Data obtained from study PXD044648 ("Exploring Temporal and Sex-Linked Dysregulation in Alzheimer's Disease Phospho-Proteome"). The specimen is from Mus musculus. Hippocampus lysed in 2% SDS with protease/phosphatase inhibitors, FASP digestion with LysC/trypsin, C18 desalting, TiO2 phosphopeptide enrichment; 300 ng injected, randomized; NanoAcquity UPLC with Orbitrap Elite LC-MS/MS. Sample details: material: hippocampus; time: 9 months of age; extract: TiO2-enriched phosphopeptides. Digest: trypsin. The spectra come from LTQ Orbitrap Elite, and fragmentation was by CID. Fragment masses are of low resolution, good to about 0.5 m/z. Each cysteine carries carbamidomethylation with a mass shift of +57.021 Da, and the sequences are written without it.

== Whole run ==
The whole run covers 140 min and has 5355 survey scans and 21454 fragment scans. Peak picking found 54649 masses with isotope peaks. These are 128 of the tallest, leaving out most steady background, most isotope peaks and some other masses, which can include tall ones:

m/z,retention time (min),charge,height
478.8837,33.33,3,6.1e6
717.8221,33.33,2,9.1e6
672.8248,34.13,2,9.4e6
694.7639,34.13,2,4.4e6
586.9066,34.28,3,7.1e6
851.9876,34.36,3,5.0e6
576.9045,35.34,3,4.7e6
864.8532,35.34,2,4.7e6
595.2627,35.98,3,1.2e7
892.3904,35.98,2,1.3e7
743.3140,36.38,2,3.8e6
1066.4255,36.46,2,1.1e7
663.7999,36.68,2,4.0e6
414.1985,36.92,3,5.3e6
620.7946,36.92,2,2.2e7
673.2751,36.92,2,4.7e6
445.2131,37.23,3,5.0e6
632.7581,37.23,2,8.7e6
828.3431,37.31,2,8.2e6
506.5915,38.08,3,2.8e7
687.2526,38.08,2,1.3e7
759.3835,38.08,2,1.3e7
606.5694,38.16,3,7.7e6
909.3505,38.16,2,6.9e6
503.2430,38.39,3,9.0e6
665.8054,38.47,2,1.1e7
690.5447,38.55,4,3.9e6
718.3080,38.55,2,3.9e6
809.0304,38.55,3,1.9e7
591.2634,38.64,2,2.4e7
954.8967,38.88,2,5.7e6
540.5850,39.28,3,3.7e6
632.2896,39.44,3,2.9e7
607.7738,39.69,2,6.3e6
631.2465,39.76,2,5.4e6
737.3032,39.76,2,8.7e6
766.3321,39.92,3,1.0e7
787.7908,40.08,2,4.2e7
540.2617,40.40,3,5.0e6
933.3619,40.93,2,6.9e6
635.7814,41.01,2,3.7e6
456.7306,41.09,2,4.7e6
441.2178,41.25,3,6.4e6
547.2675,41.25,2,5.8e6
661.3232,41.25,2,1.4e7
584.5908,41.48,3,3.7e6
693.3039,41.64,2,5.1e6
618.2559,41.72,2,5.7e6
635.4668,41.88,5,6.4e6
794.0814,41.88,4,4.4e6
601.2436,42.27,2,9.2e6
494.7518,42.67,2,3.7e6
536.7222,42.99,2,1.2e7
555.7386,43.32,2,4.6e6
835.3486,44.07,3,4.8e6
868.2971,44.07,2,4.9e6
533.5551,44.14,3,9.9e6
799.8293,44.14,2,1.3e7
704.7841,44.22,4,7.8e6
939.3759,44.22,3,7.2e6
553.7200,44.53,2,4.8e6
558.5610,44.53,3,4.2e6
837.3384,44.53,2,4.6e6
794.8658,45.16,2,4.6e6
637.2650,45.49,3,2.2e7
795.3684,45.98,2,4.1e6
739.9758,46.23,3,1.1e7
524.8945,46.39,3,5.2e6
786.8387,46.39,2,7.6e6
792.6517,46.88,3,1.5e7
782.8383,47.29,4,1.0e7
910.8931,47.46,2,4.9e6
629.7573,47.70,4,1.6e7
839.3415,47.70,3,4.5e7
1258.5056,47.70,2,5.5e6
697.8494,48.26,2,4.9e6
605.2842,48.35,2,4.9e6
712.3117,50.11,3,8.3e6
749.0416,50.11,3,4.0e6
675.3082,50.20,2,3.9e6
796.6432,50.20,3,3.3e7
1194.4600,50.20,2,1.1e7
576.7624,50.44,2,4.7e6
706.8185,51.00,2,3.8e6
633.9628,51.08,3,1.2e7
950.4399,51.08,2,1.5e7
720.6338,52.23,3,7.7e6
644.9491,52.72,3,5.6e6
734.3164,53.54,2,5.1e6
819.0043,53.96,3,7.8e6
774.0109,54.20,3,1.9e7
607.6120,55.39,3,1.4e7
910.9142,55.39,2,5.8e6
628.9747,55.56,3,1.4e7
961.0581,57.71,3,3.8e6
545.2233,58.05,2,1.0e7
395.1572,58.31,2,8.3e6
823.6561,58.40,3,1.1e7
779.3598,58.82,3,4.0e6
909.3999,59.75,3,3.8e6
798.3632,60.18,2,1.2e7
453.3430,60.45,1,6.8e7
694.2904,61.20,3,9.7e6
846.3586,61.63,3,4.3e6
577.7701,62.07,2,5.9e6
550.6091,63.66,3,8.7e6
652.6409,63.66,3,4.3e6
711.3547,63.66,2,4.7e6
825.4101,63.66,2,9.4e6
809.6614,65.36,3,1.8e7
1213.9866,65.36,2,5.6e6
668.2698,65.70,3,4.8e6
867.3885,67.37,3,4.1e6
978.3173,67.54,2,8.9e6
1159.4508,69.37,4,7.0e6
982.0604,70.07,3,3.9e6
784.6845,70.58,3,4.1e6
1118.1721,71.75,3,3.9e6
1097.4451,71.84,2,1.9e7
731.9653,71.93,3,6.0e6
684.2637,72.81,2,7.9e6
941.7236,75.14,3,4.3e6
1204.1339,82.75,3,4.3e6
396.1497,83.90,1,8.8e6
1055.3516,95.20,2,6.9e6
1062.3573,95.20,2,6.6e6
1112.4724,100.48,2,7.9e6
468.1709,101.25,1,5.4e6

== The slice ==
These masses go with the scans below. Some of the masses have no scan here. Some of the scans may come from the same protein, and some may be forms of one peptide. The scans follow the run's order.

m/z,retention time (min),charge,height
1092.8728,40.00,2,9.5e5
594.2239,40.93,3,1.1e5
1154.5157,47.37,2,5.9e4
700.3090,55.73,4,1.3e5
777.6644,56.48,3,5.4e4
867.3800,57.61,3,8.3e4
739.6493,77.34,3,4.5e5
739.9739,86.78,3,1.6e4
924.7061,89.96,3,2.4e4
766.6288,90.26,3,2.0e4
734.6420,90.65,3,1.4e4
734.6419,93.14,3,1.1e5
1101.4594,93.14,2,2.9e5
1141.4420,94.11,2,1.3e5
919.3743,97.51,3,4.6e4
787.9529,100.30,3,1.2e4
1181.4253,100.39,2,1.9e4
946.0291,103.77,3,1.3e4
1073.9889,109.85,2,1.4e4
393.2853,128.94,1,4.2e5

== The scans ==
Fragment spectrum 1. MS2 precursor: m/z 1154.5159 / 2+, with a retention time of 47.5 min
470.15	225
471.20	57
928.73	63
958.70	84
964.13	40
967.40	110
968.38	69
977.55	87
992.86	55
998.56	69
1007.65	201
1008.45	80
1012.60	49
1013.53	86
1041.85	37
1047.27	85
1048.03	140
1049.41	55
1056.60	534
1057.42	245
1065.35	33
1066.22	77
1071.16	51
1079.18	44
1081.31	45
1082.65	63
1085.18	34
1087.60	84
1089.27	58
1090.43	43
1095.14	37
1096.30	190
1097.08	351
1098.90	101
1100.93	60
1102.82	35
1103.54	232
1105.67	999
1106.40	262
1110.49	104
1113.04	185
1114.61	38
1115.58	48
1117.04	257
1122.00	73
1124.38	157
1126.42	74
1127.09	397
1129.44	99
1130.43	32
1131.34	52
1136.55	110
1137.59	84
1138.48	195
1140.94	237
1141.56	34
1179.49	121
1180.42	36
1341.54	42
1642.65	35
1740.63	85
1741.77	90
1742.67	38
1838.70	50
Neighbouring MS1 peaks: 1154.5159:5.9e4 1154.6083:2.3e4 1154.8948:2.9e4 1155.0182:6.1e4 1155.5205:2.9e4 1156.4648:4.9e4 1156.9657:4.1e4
Assigned peaks: 470.15 -> y4, 967.40 -> y8, 1082.65 -> y9, 1179.49 -> y10, 977.55 -> y17^2+, 1056.60 -> y19^2+, 1129.44 -> b11, 1341.54 -> b13, 1065.35 -> y9-NH3, 964.13 -> y18-H3PO4^2+, 1007.65 -> y19-H3PO4^2+, 1740.63 -> b17-H3PO4, 1105.67 -> precursor-H3PO4^2+, 471.20 -> y4 isotope, 968.38 -> y8 isotope, 1130.43 -> b11 isotope, 1741.77 -> b17-H3PO4 isotope
Interpretation: VPSAPGQES(ph)PVPDTKST(ph)PPTR (prob. 0.60) or VPSAPGQES(ph)PVPDTKS(ph)TPPTR (prob. 0.25) or VPSAPGQES(ph)PVPDT(ph)KSTPPTR (prob. 0.15)

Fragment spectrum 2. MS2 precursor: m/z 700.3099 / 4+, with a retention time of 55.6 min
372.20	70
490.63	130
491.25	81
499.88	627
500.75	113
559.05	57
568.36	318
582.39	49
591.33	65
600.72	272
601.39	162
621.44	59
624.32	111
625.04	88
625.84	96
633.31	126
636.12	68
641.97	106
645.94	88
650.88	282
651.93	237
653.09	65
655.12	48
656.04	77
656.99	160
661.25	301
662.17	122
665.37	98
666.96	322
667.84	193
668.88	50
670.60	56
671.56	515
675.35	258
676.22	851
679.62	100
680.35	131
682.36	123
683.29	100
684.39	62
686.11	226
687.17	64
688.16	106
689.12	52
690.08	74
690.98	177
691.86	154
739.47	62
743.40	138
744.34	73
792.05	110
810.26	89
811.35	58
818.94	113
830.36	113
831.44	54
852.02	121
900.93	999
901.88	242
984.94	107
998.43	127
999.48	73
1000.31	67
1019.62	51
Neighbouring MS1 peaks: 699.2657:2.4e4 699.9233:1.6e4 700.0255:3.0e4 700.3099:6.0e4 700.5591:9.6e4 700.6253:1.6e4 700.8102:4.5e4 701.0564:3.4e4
Assigned peaks: 743.40 -> y7, 372.20 -> y7^2+, 830.36 -> y8, 998.43 -> y10, 499.88 -> y10^2+, 661.25 -> y13^2+, 900.93 -> b16^2+, 984.94 -> b18^2+, 690.08 -> b13-H3PO4^2+, 568.36 -> b16-H3PO4^3+, 633.31 -> b17^3+ or b6-H2O, 676.22 -> precursor-H3PO4^4+, 744.34 -> y7 isotope, 831.44 -> y8 isotope, 999.48 -> y10 isotope
Interpretation: AEPHSEDDSRDAS(ph)PPEPASPTIGLDK (prob. 0.70) or AEPHSEDDS(ph)RDASPPEPASPTIGLDK (prob. 0.10) or AEPHS(ph)EDDSRDASPPEPASPTIGLDK (prob. 0.10)

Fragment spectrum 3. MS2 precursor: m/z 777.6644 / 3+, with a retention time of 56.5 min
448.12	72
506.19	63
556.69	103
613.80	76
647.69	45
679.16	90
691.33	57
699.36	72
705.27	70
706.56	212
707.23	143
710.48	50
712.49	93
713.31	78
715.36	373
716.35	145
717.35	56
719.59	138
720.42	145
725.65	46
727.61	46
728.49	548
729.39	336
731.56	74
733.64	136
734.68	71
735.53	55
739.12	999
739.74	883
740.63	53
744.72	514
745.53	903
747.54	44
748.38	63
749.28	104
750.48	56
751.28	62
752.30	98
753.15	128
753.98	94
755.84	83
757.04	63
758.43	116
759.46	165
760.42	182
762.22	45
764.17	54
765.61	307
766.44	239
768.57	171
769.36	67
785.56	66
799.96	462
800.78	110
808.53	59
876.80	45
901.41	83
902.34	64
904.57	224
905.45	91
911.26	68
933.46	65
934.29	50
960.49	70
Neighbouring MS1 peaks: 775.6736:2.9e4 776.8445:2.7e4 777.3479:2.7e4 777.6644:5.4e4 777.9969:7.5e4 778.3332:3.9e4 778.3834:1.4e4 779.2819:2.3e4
Assigned peaks: 448.12 -> y4, 715.36 -> y7, 901.41 -> y8, 904.57 -> y18^2+, 506.19 -> b4-H2O, 799.96 -> b15-H2O^2+, 808.53 -> b16-H3PO4^2+, 744.72 -> precursor-H3PO4^3+, 716.35 -> y7 isotope
Interpretation: EARS(ph)PGHEGEGGGEWPGISGER (prob. 0.60)

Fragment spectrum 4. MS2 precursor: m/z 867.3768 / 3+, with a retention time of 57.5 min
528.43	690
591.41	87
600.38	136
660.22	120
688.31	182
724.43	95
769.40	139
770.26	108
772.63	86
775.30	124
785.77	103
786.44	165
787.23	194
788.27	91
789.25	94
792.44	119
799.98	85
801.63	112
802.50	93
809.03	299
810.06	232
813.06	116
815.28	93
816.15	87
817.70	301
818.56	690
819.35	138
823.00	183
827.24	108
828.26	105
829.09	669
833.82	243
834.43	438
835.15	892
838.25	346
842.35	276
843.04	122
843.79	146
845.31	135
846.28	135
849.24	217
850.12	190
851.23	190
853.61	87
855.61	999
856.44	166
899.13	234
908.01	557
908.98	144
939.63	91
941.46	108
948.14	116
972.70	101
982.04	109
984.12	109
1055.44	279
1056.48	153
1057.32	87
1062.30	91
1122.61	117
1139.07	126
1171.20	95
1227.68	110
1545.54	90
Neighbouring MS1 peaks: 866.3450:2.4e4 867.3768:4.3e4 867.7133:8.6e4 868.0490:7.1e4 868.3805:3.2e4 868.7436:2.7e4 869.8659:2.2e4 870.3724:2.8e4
Assigned peaks: 660.22 -> y6, 1055.44 -> y10, 528.43 -> y10^2+, 600.38 -> y12^2+, 772.63 -> y16^2+, 908.01 -> y19^2+, 786.44 -> b6, 1545.54 -> b15, 941.46 -> y9-NH3, 688.31 -> b6-H3PO4, 775.30 -> b7-H3PO4, 724.43 -> b15-H3PO4^2+, 813.06 -> b16-H2O^2+, 801.63 -> b17-H3PO4^2+, 835.15 -> precursor-H3PO4^3+
Interpretation: LQS(ph)TEFSPSGSEAGSPGLQNGEGQR (prob. 0.40) or LQSTEFS(ph)PSGSEAGSPGLQNGEGQR (prob. 0.25) or LQST(ph)EFSPSGSEAGSPGLQNGEGQR (prob. 0.20)

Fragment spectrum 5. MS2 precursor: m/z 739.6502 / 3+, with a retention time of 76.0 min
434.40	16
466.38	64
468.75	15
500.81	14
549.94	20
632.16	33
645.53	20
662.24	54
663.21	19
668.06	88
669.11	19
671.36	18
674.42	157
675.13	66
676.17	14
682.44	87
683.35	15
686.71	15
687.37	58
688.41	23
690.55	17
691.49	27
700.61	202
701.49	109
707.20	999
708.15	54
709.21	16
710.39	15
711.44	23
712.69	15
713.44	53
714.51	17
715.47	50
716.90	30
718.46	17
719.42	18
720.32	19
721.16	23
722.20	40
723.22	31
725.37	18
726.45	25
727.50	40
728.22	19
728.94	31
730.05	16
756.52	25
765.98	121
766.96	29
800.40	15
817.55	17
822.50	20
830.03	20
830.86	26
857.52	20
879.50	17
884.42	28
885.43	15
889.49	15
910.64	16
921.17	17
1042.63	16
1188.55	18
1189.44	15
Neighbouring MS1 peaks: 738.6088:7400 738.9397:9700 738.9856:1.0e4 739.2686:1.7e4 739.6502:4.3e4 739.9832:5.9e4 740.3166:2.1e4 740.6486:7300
Assigned peaks: 466.38 -> y8^2+, 549.94 -> y9^2+, 682.44 -> y12^2+, 765.98 -> y13^2+, 822.50 -> y14^2+, 687.37 -> b6, 716.90 -> y13-H3PO4^2+, 1188.55 -> b11-H3PO4, 707.20 -> precursor-H3PO4^3+, 688.41 -> b6 isotope, 1189.44 -> b11-H3PO4 isotope
Interpretation: SPFEIIS(ph)PPAS(ph)PPEM(ox)TGQR (prob. 0.85) or SPFEIIS(ph)PPASPPEM(ox)T(ph)GQR (prob. 0.05)

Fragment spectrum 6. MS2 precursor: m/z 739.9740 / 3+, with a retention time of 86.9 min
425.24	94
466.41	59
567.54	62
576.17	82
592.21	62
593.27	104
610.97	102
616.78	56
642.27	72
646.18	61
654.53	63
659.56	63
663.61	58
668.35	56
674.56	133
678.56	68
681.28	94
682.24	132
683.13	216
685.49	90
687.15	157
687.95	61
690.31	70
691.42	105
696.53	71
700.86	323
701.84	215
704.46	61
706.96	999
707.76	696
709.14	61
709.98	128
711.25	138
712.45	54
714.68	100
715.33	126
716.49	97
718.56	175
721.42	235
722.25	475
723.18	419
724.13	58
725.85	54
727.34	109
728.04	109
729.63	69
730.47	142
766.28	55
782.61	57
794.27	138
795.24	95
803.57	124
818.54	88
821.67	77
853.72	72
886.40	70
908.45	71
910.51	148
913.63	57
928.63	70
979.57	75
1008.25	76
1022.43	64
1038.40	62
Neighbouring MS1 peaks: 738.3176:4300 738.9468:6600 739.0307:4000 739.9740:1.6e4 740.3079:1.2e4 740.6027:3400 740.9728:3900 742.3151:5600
Assigned peaks: 794.27 -> y7, 1022.43 -> y9, 725.85 -> y13^2+, 681.28 -> b6, 886.40 -> b16^2+, 979.57 -> b17^2+, 706.96 -> precursor-H3PO4^3+
Interpretation: S(ph)PESLSSPAMEDLAM(ox)EWGGK (prob. 0.50) or SPESLS(ph)SPAMEDLAM(ox)EWGGK (prob. 0.15) or SPESLSS(ph)PAMEDLAM(ox)EWGGK (prob. 0.10) or SPES(ph)LSSPAMEDLAM(ox)EWGGK (prob. 0.10)

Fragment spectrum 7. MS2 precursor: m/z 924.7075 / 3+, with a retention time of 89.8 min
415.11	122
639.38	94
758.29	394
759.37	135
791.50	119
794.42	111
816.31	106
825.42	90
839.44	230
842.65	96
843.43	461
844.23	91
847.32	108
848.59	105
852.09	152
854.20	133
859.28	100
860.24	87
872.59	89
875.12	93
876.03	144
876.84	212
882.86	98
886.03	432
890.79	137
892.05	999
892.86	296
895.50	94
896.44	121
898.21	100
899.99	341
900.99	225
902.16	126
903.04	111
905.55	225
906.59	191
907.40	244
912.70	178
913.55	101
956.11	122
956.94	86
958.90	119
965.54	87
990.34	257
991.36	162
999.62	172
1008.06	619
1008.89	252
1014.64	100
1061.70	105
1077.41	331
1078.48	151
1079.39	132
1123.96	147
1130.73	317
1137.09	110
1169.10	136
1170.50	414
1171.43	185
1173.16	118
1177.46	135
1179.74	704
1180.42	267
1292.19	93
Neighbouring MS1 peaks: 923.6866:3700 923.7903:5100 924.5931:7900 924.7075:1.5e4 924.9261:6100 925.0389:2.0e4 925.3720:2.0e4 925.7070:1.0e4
Assigned peaks: 843.43 -> y7, 990.34 -> y8, 1077.41 -> y9, 639.38 -> y11^2+, 876.03 -> y15^2+, 1008.06 -> y17^2+, 1179.74 -> y20^2+, 415.11 -> b3, 758.29 -> b6, 848.59 -> b14^2+, 965.54 -> b16^2+, 1170.50 -> y20-H2O^2+, 907.40 -> b7-H2O, 839.44 -> b14-H2O^2+, 1130.73 -> y19^2+ or y20-H3PO4^2+, 759.37 -> b6 isotope, 844.23 -> y7 isotope, 991.36 -> y8 isotope, 1078.48 -> y9 isotope
Interpretation: DLWPM(ox)VS(ph)PEDTQSLSFSEES(ph)PSK (prob. 0.70) or DLWPM(ox)VS(ph)PEDTQSLSFSEESPS(ph)K (prob. 0.15)

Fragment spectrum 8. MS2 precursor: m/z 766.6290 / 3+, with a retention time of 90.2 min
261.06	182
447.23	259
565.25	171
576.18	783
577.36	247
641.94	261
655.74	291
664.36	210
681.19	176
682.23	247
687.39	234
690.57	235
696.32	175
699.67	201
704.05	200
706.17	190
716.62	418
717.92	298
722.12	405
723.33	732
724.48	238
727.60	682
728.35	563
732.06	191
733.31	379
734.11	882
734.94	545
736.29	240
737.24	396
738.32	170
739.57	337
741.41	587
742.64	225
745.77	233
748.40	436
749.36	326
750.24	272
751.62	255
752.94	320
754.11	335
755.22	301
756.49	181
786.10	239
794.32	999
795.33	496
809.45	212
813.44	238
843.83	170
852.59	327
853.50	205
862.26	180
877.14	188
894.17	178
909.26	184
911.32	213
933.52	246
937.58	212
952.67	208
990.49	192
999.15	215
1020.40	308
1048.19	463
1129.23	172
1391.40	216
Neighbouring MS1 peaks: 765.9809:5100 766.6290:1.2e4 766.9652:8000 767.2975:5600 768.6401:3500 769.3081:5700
Assigned peaks: 261.06 -> y3, 447.23 -> y4, 723.33 -> y6, 794.32 -> y7, 641.94 -> y11^2+, 809.45 -> y14^2+, 909.26 -> y16^2+, 952.67 -> y17^2+, 681.19 -> b6, 1391.40 -> b12, 696.32 -> b12^2+, 752.94 -> b13^2+, 862.26 -> b15^2+, 1048.19 -> b18^2+, 706.17 -> y6-NH3, 843.83 -> y15-H2O^2+, 565.25 -> b10-H2O^2+, 687.39 -> b12-H2O^2+, 704.05 -> b13-H3PO4^2+, 739.57 -> b14-H3PO4^2+, 999.15 -> b18-H3PO4^2+, 576.18 -> y5 or y10^2+, 852.59 -> y15^2+ or b15-H2O^2+, 734.11 -> precursor-H3PO4^3+, 724.48 -> y6 isotope, 795.33 -> y7 isotope
Interpretation: S(ph)PESLSS(ph)PAMEDLAM(ox)EWGGK (prob. 0.60) or SPES(ph)LSS(ph)PAMEDLAM(ox)EWGGK (prob. 0.20) or SPESLS(ph)S(ph)PAMEDLAM(ox)EWGGK (prob. 0.10)

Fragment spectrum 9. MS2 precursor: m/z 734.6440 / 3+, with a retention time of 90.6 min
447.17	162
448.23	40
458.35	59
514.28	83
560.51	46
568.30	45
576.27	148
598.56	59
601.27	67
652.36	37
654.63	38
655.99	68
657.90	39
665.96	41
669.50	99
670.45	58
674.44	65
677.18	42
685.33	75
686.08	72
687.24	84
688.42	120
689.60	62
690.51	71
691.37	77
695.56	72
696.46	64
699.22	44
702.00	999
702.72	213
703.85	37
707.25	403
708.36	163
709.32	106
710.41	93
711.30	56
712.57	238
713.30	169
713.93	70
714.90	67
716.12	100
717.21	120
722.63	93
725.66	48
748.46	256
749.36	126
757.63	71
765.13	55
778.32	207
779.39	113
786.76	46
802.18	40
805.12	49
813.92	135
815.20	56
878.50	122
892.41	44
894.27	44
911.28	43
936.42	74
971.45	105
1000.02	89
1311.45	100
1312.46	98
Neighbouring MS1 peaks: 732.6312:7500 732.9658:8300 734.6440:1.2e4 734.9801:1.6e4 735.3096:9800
Assigned peaks: 447.17 -> y4, 576.27 -> y5, 707.25 -> y6, 778.32 -> y7, 568.30 -> y10^2+, 669.50 -> y12^2+, 514.28 -> b5, 601.27 -> b6, 936.42 -> b9, 1311.45 -> b12, 712.57 -> b13^2+, 748.46 -> b14^2+, 813.92 -> b15^2+, 878.50 -> b16^2+, 971.45 -> b17^2+, 1000.02 -> b18^2+, 699.22 -> b14-H3PO4^2+, 702.00 -> precursor-H3PO4^3+, 448.23 -> y4 isotope, 708.36 -> y6 isotope, 779.39 -> y7 isotope, 1312.46 -> b12 isotope
Interpretation: SPESLSS(ph)PAMEDLAMEWGGK (prob. 0.80) or S(ph)PESLSSPAMEDLAMEWGGK (prob. 0.10) or SPESLS(ph)SPAMEDLAMEWGGK (prob. 0.10)

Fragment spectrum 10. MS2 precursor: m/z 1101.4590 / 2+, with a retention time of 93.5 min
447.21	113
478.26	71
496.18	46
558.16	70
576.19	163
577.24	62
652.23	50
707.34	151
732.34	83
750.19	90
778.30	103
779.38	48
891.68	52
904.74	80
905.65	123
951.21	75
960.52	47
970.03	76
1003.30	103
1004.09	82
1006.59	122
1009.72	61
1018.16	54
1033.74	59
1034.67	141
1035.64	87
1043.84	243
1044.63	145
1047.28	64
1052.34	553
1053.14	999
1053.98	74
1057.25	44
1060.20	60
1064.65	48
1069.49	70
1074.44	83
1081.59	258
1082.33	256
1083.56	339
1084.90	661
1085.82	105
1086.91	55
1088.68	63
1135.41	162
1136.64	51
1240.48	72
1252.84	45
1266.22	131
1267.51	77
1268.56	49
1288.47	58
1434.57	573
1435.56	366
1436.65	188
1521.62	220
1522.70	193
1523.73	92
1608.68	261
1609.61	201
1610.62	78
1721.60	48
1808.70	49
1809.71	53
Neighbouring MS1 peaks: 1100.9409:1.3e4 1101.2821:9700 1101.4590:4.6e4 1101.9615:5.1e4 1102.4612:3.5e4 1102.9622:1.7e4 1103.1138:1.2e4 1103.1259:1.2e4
Assigned peaks: 447.21 -> y4, 707.34 -> y6, 778.30 -> y7, 1006.59 -> y9, 1135.41 -> y10, 1434.57 -> y13, 1521.62 -> y14, 1608.68 -> y15, 1721.60 -> y16, 1808.70 -> y17, 1018.16 -> y19^2+, 558.16 -> y5-H2O, 960.52 -> y18-H2O^2+, 496.18 -> b5-H3PO4, 750.19 -> b7-H2O, 576.19 -> y5 or b5-H2O, 1052.34 -> precursor-H3PO4^2+, 779.38 -> y7 isotope, 1435.56 -> y13 isotope, 1522.70 -> y14 isotope, 1609.61 -> y15 isotope, 1809.71 -> y17 isotope
Interpretation: S(ph)PESLSSPAMEDLAMEWGGK (prob. 0.95)

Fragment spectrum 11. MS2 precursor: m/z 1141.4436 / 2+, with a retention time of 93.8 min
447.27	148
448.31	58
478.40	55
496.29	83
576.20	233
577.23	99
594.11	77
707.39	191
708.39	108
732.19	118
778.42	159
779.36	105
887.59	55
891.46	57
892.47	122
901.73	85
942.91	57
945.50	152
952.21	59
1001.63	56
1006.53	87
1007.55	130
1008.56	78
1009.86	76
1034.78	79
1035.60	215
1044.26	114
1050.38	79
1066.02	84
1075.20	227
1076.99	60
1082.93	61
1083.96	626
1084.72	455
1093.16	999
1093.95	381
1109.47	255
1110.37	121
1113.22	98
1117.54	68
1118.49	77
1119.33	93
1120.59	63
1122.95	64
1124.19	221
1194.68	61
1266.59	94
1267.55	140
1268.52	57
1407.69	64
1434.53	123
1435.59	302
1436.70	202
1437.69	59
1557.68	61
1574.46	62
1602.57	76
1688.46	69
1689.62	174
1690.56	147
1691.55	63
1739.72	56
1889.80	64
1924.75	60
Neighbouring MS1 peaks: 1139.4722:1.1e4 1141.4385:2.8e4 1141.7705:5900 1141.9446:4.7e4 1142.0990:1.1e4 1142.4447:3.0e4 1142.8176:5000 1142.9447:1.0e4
Compared with scan 10, this peptide measures about 79.97 Da heavier. The peaks in common include that scan's y4, y6, y7, y9 and y13.
Assigned peaks: 447.27 -> y4, 707.39 -> y6, 778.42 -> y7, 891.46 -> y8, 1006.53 -> y9, 1266.59 -> y11, 1434.53 -> y13, 901.73 -> y16^2+, 594.11 -> b5, 945.50 -> b8, 1117.54 -> y10-H2O, 1118.49 -> y10-NH3, 892.47 -> y16-H2O^2+, 496.29 -> b5-H3PO4, 1557.68 -> b14-H2O, 1119.33 -> a10, 576.20 -> y5 or b5-H2O, 448.31 -> y4 isotope, 708.39 -> y6 isotope
Interpretation: S(ph)PESLSS(ph)PAMEDLAMEWGGK (prob. 0.60) or S(ph)PESLS(ph)SPAMEDLAMEWGGK (prob. 0.25) or SPESLS(ph)S(ph)PAMEDLAMEWGGK (prob. 0.05)

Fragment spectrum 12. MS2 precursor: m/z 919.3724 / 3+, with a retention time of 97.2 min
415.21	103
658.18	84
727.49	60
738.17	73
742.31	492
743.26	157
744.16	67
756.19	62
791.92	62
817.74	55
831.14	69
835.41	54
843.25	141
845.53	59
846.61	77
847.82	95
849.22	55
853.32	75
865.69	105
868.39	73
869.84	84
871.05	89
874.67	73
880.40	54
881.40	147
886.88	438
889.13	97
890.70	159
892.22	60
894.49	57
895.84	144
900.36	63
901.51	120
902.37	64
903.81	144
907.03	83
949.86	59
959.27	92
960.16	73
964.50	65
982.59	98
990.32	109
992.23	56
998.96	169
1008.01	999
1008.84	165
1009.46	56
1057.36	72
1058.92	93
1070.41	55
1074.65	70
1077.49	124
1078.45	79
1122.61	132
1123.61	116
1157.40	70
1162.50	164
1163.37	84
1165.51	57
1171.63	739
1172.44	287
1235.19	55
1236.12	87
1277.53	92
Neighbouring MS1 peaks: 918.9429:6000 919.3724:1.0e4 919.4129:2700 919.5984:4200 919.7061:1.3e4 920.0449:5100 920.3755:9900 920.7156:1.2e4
Assigned peaks: 756.19 -> y6, 843.25 -> y7, 990.32 -> y8, 1077.49 -> y9, 1277.53 -> y11, 1008.01 -> y17^2+, 1057.36 -> y18^2+, 1171.63 -> y20^2+, 415.21 -> b3, 742.31 -> b6, 658.18 -> y6-H3PO4, 738.17 -> y6-H2O, 998.96 -> y17-H2O^2+, 1162.50 -> y20-H2O^2+, 886.88 -> precursor-H3PO4^3+, 743.26 -> b6 isotope, 1078.45 -> y9 isotope
Interpretation: DLWPMVS(ph)PEDTQSLSFSEES(ph)PSK (prob. 0.35) or DLWPMVSPEDTQS(ph)LSFSEES(ph)PSK (prob. 0.20) or DLWPMVSPEDTQSLS(ph)FSEES(ph)PSK (prob. 0.10) or DLWPMVSPEDT(ph)QSLSFSEES(ph)PSK (prob. 0.05)

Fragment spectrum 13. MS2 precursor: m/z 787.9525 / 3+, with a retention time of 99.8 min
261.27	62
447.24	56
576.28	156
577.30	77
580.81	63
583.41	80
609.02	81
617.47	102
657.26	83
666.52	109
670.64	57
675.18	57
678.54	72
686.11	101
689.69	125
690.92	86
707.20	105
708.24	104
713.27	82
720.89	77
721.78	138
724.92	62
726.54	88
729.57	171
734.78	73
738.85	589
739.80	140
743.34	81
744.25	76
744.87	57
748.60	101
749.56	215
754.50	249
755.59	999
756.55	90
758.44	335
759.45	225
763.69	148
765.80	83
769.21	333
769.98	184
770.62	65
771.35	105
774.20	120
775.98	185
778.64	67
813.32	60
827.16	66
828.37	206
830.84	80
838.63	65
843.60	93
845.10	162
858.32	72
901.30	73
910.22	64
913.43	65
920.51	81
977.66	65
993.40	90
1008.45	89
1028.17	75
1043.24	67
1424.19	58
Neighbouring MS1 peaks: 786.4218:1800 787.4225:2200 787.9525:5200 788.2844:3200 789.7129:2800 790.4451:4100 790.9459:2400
Assigned peaks: 261.27 -> y3, 447.24 -> y4, 576.28 -> y5, 707.20 -> y6, 901.30 -> y16^2+, 828.37 -> b14^2+, 910.22 -> b7-H2O, 845.10 -> y15^2+ or b15-H3PO4^2+, 755.59 -> precursor-H3PO4^3+, 577.30 -> y5 isotope
Interpretation: S(ph)PES(ph)LSS(ph)PAMEDLAMEWGGK (prob. 0.40) or S(ph)PESLS(ph)S(ph)PAMEDLAMEWGGK (prob. 0.30) or S(ph)PES(ph)LS(ph)SPAMEDLAMEWGGK (prob. 0.15) or SPES(ph)LS(ph)S(ph)PAMEDLAMEWGGK (prob. 0.05)

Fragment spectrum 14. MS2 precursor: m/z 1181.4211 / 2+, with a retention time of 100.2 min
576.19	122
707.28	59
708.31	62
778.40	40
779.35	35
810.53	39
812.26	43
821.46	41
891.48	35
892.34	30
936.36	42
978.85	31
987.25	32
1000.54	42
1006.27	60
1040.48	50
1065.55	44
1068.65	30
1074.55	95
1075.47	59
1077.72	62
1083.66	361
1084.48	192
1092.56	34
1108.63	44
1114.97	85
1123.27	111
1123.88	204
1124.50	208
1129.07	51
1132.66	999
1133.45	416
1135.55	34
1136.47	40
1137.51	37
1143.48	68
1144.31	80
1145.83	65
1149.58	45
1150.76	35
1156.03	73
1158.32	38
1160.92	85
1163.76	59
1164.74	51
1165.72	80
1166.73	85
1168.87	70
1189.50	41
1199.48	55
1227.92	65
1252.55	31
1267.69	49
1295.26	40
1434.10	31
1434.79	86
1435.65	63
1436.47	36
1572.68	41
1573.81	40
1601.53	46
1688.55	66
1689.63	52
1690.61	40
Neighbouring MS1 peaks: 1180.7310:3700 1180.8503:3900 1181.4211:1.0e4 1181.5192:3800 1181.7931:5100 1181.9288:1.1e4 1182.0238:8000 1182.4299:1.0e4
Against scan 10, the neutral mass is about 159.92 Da heavier. The peaks in common include scan 10's y6, y7, y9, y10 and y13.
Assigned peaks: 707.28 -> y6, 778.40 -> y7, 891.48 -> y8, 1006.27 -> y9, 1135.55 -> y10, 1434.79 -> y13, 1601.53 -> y14, 1688.55 -> b15-H3PO4, 576.19 -> y5 or b5-H2O, 1132.66 -> precursor-H3PO4^2+, 1435.65 -> y13 isotope, 1689.63 -> b15-H3PO4 isotope
Interpretation: S(ph)PESLS(ph)S(ph)PAMEDLAMEWGGK (prob. 0.70) or S(ph)PES(ph)LSS(ph)PAMEDLAMEWGGK (prob. 0.20) or SPES(ph)LS(ph)S(ph)PAMEDLAMEWGGK (prob. 0.05)

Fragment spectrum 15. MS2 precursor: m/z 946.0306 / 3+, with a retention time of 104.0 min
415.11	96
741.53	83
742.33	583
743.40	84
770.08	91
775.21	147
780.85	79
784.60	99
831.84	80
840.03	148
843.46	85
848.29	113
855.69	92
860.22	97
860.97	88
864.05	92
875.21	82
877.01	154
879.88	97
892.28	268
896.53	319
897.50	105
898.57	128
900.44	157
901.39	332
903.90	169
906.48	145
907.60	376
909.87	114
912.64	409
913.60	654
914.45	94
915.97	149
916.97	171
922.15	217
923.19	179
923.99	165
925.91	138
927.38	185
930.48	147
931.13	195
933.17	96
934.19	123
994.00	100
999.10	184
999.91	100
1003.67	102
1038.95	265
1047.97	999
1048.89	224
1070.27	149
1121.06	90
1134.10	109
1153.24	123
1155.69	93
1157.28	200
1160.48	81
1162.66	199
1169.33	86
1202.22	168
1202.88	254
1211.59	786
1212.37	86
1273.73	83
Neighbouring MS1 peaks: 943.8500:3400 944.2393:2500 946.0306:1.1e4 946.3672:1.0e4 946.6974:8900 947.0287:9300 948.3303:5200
Assigned peaks: 1070.27 -> y8, 1157.28 -> y9, 915.97 -> y15^2+, 1047.97 -> y17^2+, 1211.59 -> y20^2+, 415.11 -> b3, 742.33 -> b6, 1121.06 -> b19-H3PO4^2+, 1162.66 -> y20-H3PO4^2+ or y19^2+, 913.60 -> precursor-H3PO4^3+
Interpretation: DLWPMVS(ph)PEDTQSLSFS(ph)EES(ph)PSK (prob. 0.20) or DLWPMVS(ph)PEDTQSLSFSEES(ph)PS(ph)K (prob. 0.15) or DLWPMVS(ph)PEDTQSLS(ph)FSEES(ph)PSK (prob. 0.10) or DLWPMVS(ph)PEDTQS(ph)LSFSEES(ph)PSK (prob. 0.05)

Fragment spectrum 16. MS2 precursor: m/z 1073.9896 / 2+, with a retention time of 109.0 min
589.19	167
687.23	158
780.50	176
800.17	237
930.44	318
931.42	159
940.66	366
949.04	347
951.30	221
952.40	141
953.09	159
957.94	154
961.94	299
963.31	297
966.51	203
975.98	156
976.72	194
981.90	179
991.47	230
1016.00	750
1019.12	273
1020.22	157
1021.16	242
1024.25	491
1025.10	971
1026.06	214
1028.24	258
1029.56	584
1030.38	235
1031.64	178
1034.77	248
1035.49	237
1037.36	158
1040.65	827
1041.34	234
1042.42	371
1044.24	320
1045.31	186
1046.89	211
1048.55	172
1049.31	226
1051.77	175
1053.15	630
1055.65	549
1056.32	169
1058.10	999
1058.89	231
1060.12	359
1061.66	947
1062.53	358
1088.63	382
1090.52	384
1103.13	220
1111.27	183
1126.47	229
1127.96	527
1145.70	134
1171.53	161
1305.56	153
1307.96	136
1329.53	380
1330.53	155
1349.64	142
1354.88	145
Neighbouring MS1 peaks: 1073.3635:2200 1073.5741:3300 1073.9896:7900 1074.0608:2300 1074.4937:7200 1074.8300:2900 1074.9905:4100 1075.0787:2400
Assigned peaks: 930.44 -> y8, 1171.53 -> y10, 1329.53 -> y12, 961.94 -> y17^2+, 1041.34 -> y9-NH3, 687.23 -> b6-H2O, 800.17 -> b7-H2O, 991.47 -> b10-H3PO4, 1025.10 -> precursor-H3PO4^2+, 931.42 -> y8 isotope, 1330.53 -> y12 isotope
Interpretation: (pyro)-QLS(ph)PESLGTLQFGELS(ph)LGK (prob. 0.80) or (pyro)-QLSPES(ph)LGTLQFGELS(ph)LGK (prob. 0.10)

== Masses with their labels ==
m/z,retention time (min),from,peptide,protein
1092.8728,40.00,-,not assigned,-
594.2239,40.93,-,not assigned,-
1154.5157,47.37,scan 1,VPSAPGQES(ph)PVPDTKST(ph)PPTR (site uncertain),Map1a
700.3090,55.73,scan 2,AEPHSEDDSRDAS(ph)PPEPASPTIGLDK (site uncertain),Samd14
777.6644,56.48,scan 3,EARS(ph)PGHEGEGGGEWPGISGER (uncertain),"Lmtk3, if the peptide is right"
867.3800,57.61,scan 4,LQS(ph)TEFSPSGSEAGSPGLQNGEGQR (site uncertain),Dmtn
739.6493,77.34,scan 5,SPFEIIS(ph)PPAS(ph)PPEM(ox)TGQR (site uncertain),Map1a
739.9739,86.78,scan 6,S(ph)PESLSSPAMEDLAM(ox)EWGGK (site uncertain),Map1a
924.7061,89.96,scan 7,DLWPM(ox)VS(ph)PEDTQSLSFSEES(ph)PSK (site uncertain),Map1a
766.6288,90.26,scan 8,S(ph)PESLSS(ph)PAMEDLAM(ox)EWGGK (site uncertain),Map1a
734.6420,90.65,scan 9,SPESLSS(ph)PAMEDLAMEWGGK (site uncertain),Map1a
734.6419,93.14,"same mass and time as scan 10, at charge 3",S(ph)PESLSSPAMEDLAMEWGGK,Map1a
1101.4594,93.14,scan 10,S(ph)PESLSSPAMEDLAMEWGGK,Map1a
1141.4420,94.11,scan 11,S(ph)PESLSS(ph)PAMEDLAMEWGGK (site uncertain),Map1a
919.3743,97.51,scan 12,DLWPMVS(ph)PEDTQSLSFSEES(ph)PSK (only a guess),"Map1a, if the peptide is right"
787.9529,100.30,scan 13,S(ph)PES(ph)LSS(ph)PAMEDLAMEWGGK (site uncertain),Map1a
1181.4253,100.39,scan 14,S(ph)PESLS(ph)S(ph)PAMEDLAMEWGGK (site uncertain),Map1a
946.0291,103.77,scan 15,DLWPMVS(ph)PEDTQSLSFS(ph)EES(ph)PSK (only a guess),"Map1a, if the peptide is right"
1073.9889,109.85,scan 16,(pyro)-QLS(ph)PESLGTLQFGELS(ph)LGK (site uncertain),Map1a
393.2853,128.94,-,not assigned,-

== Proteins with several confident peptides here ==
- Scans 1, 5, 6, 7, 8, 9, 10, 11, 13, 14 and 16: 5 peptides of Microtubule-associated protein 1A (Map1a, Q9QYR6). These scans cover residues 1171-1193, 1203-1221, 1310-1329 and 1762-1801 of its 2776 residues. Scans 12 and 15 may belong here too.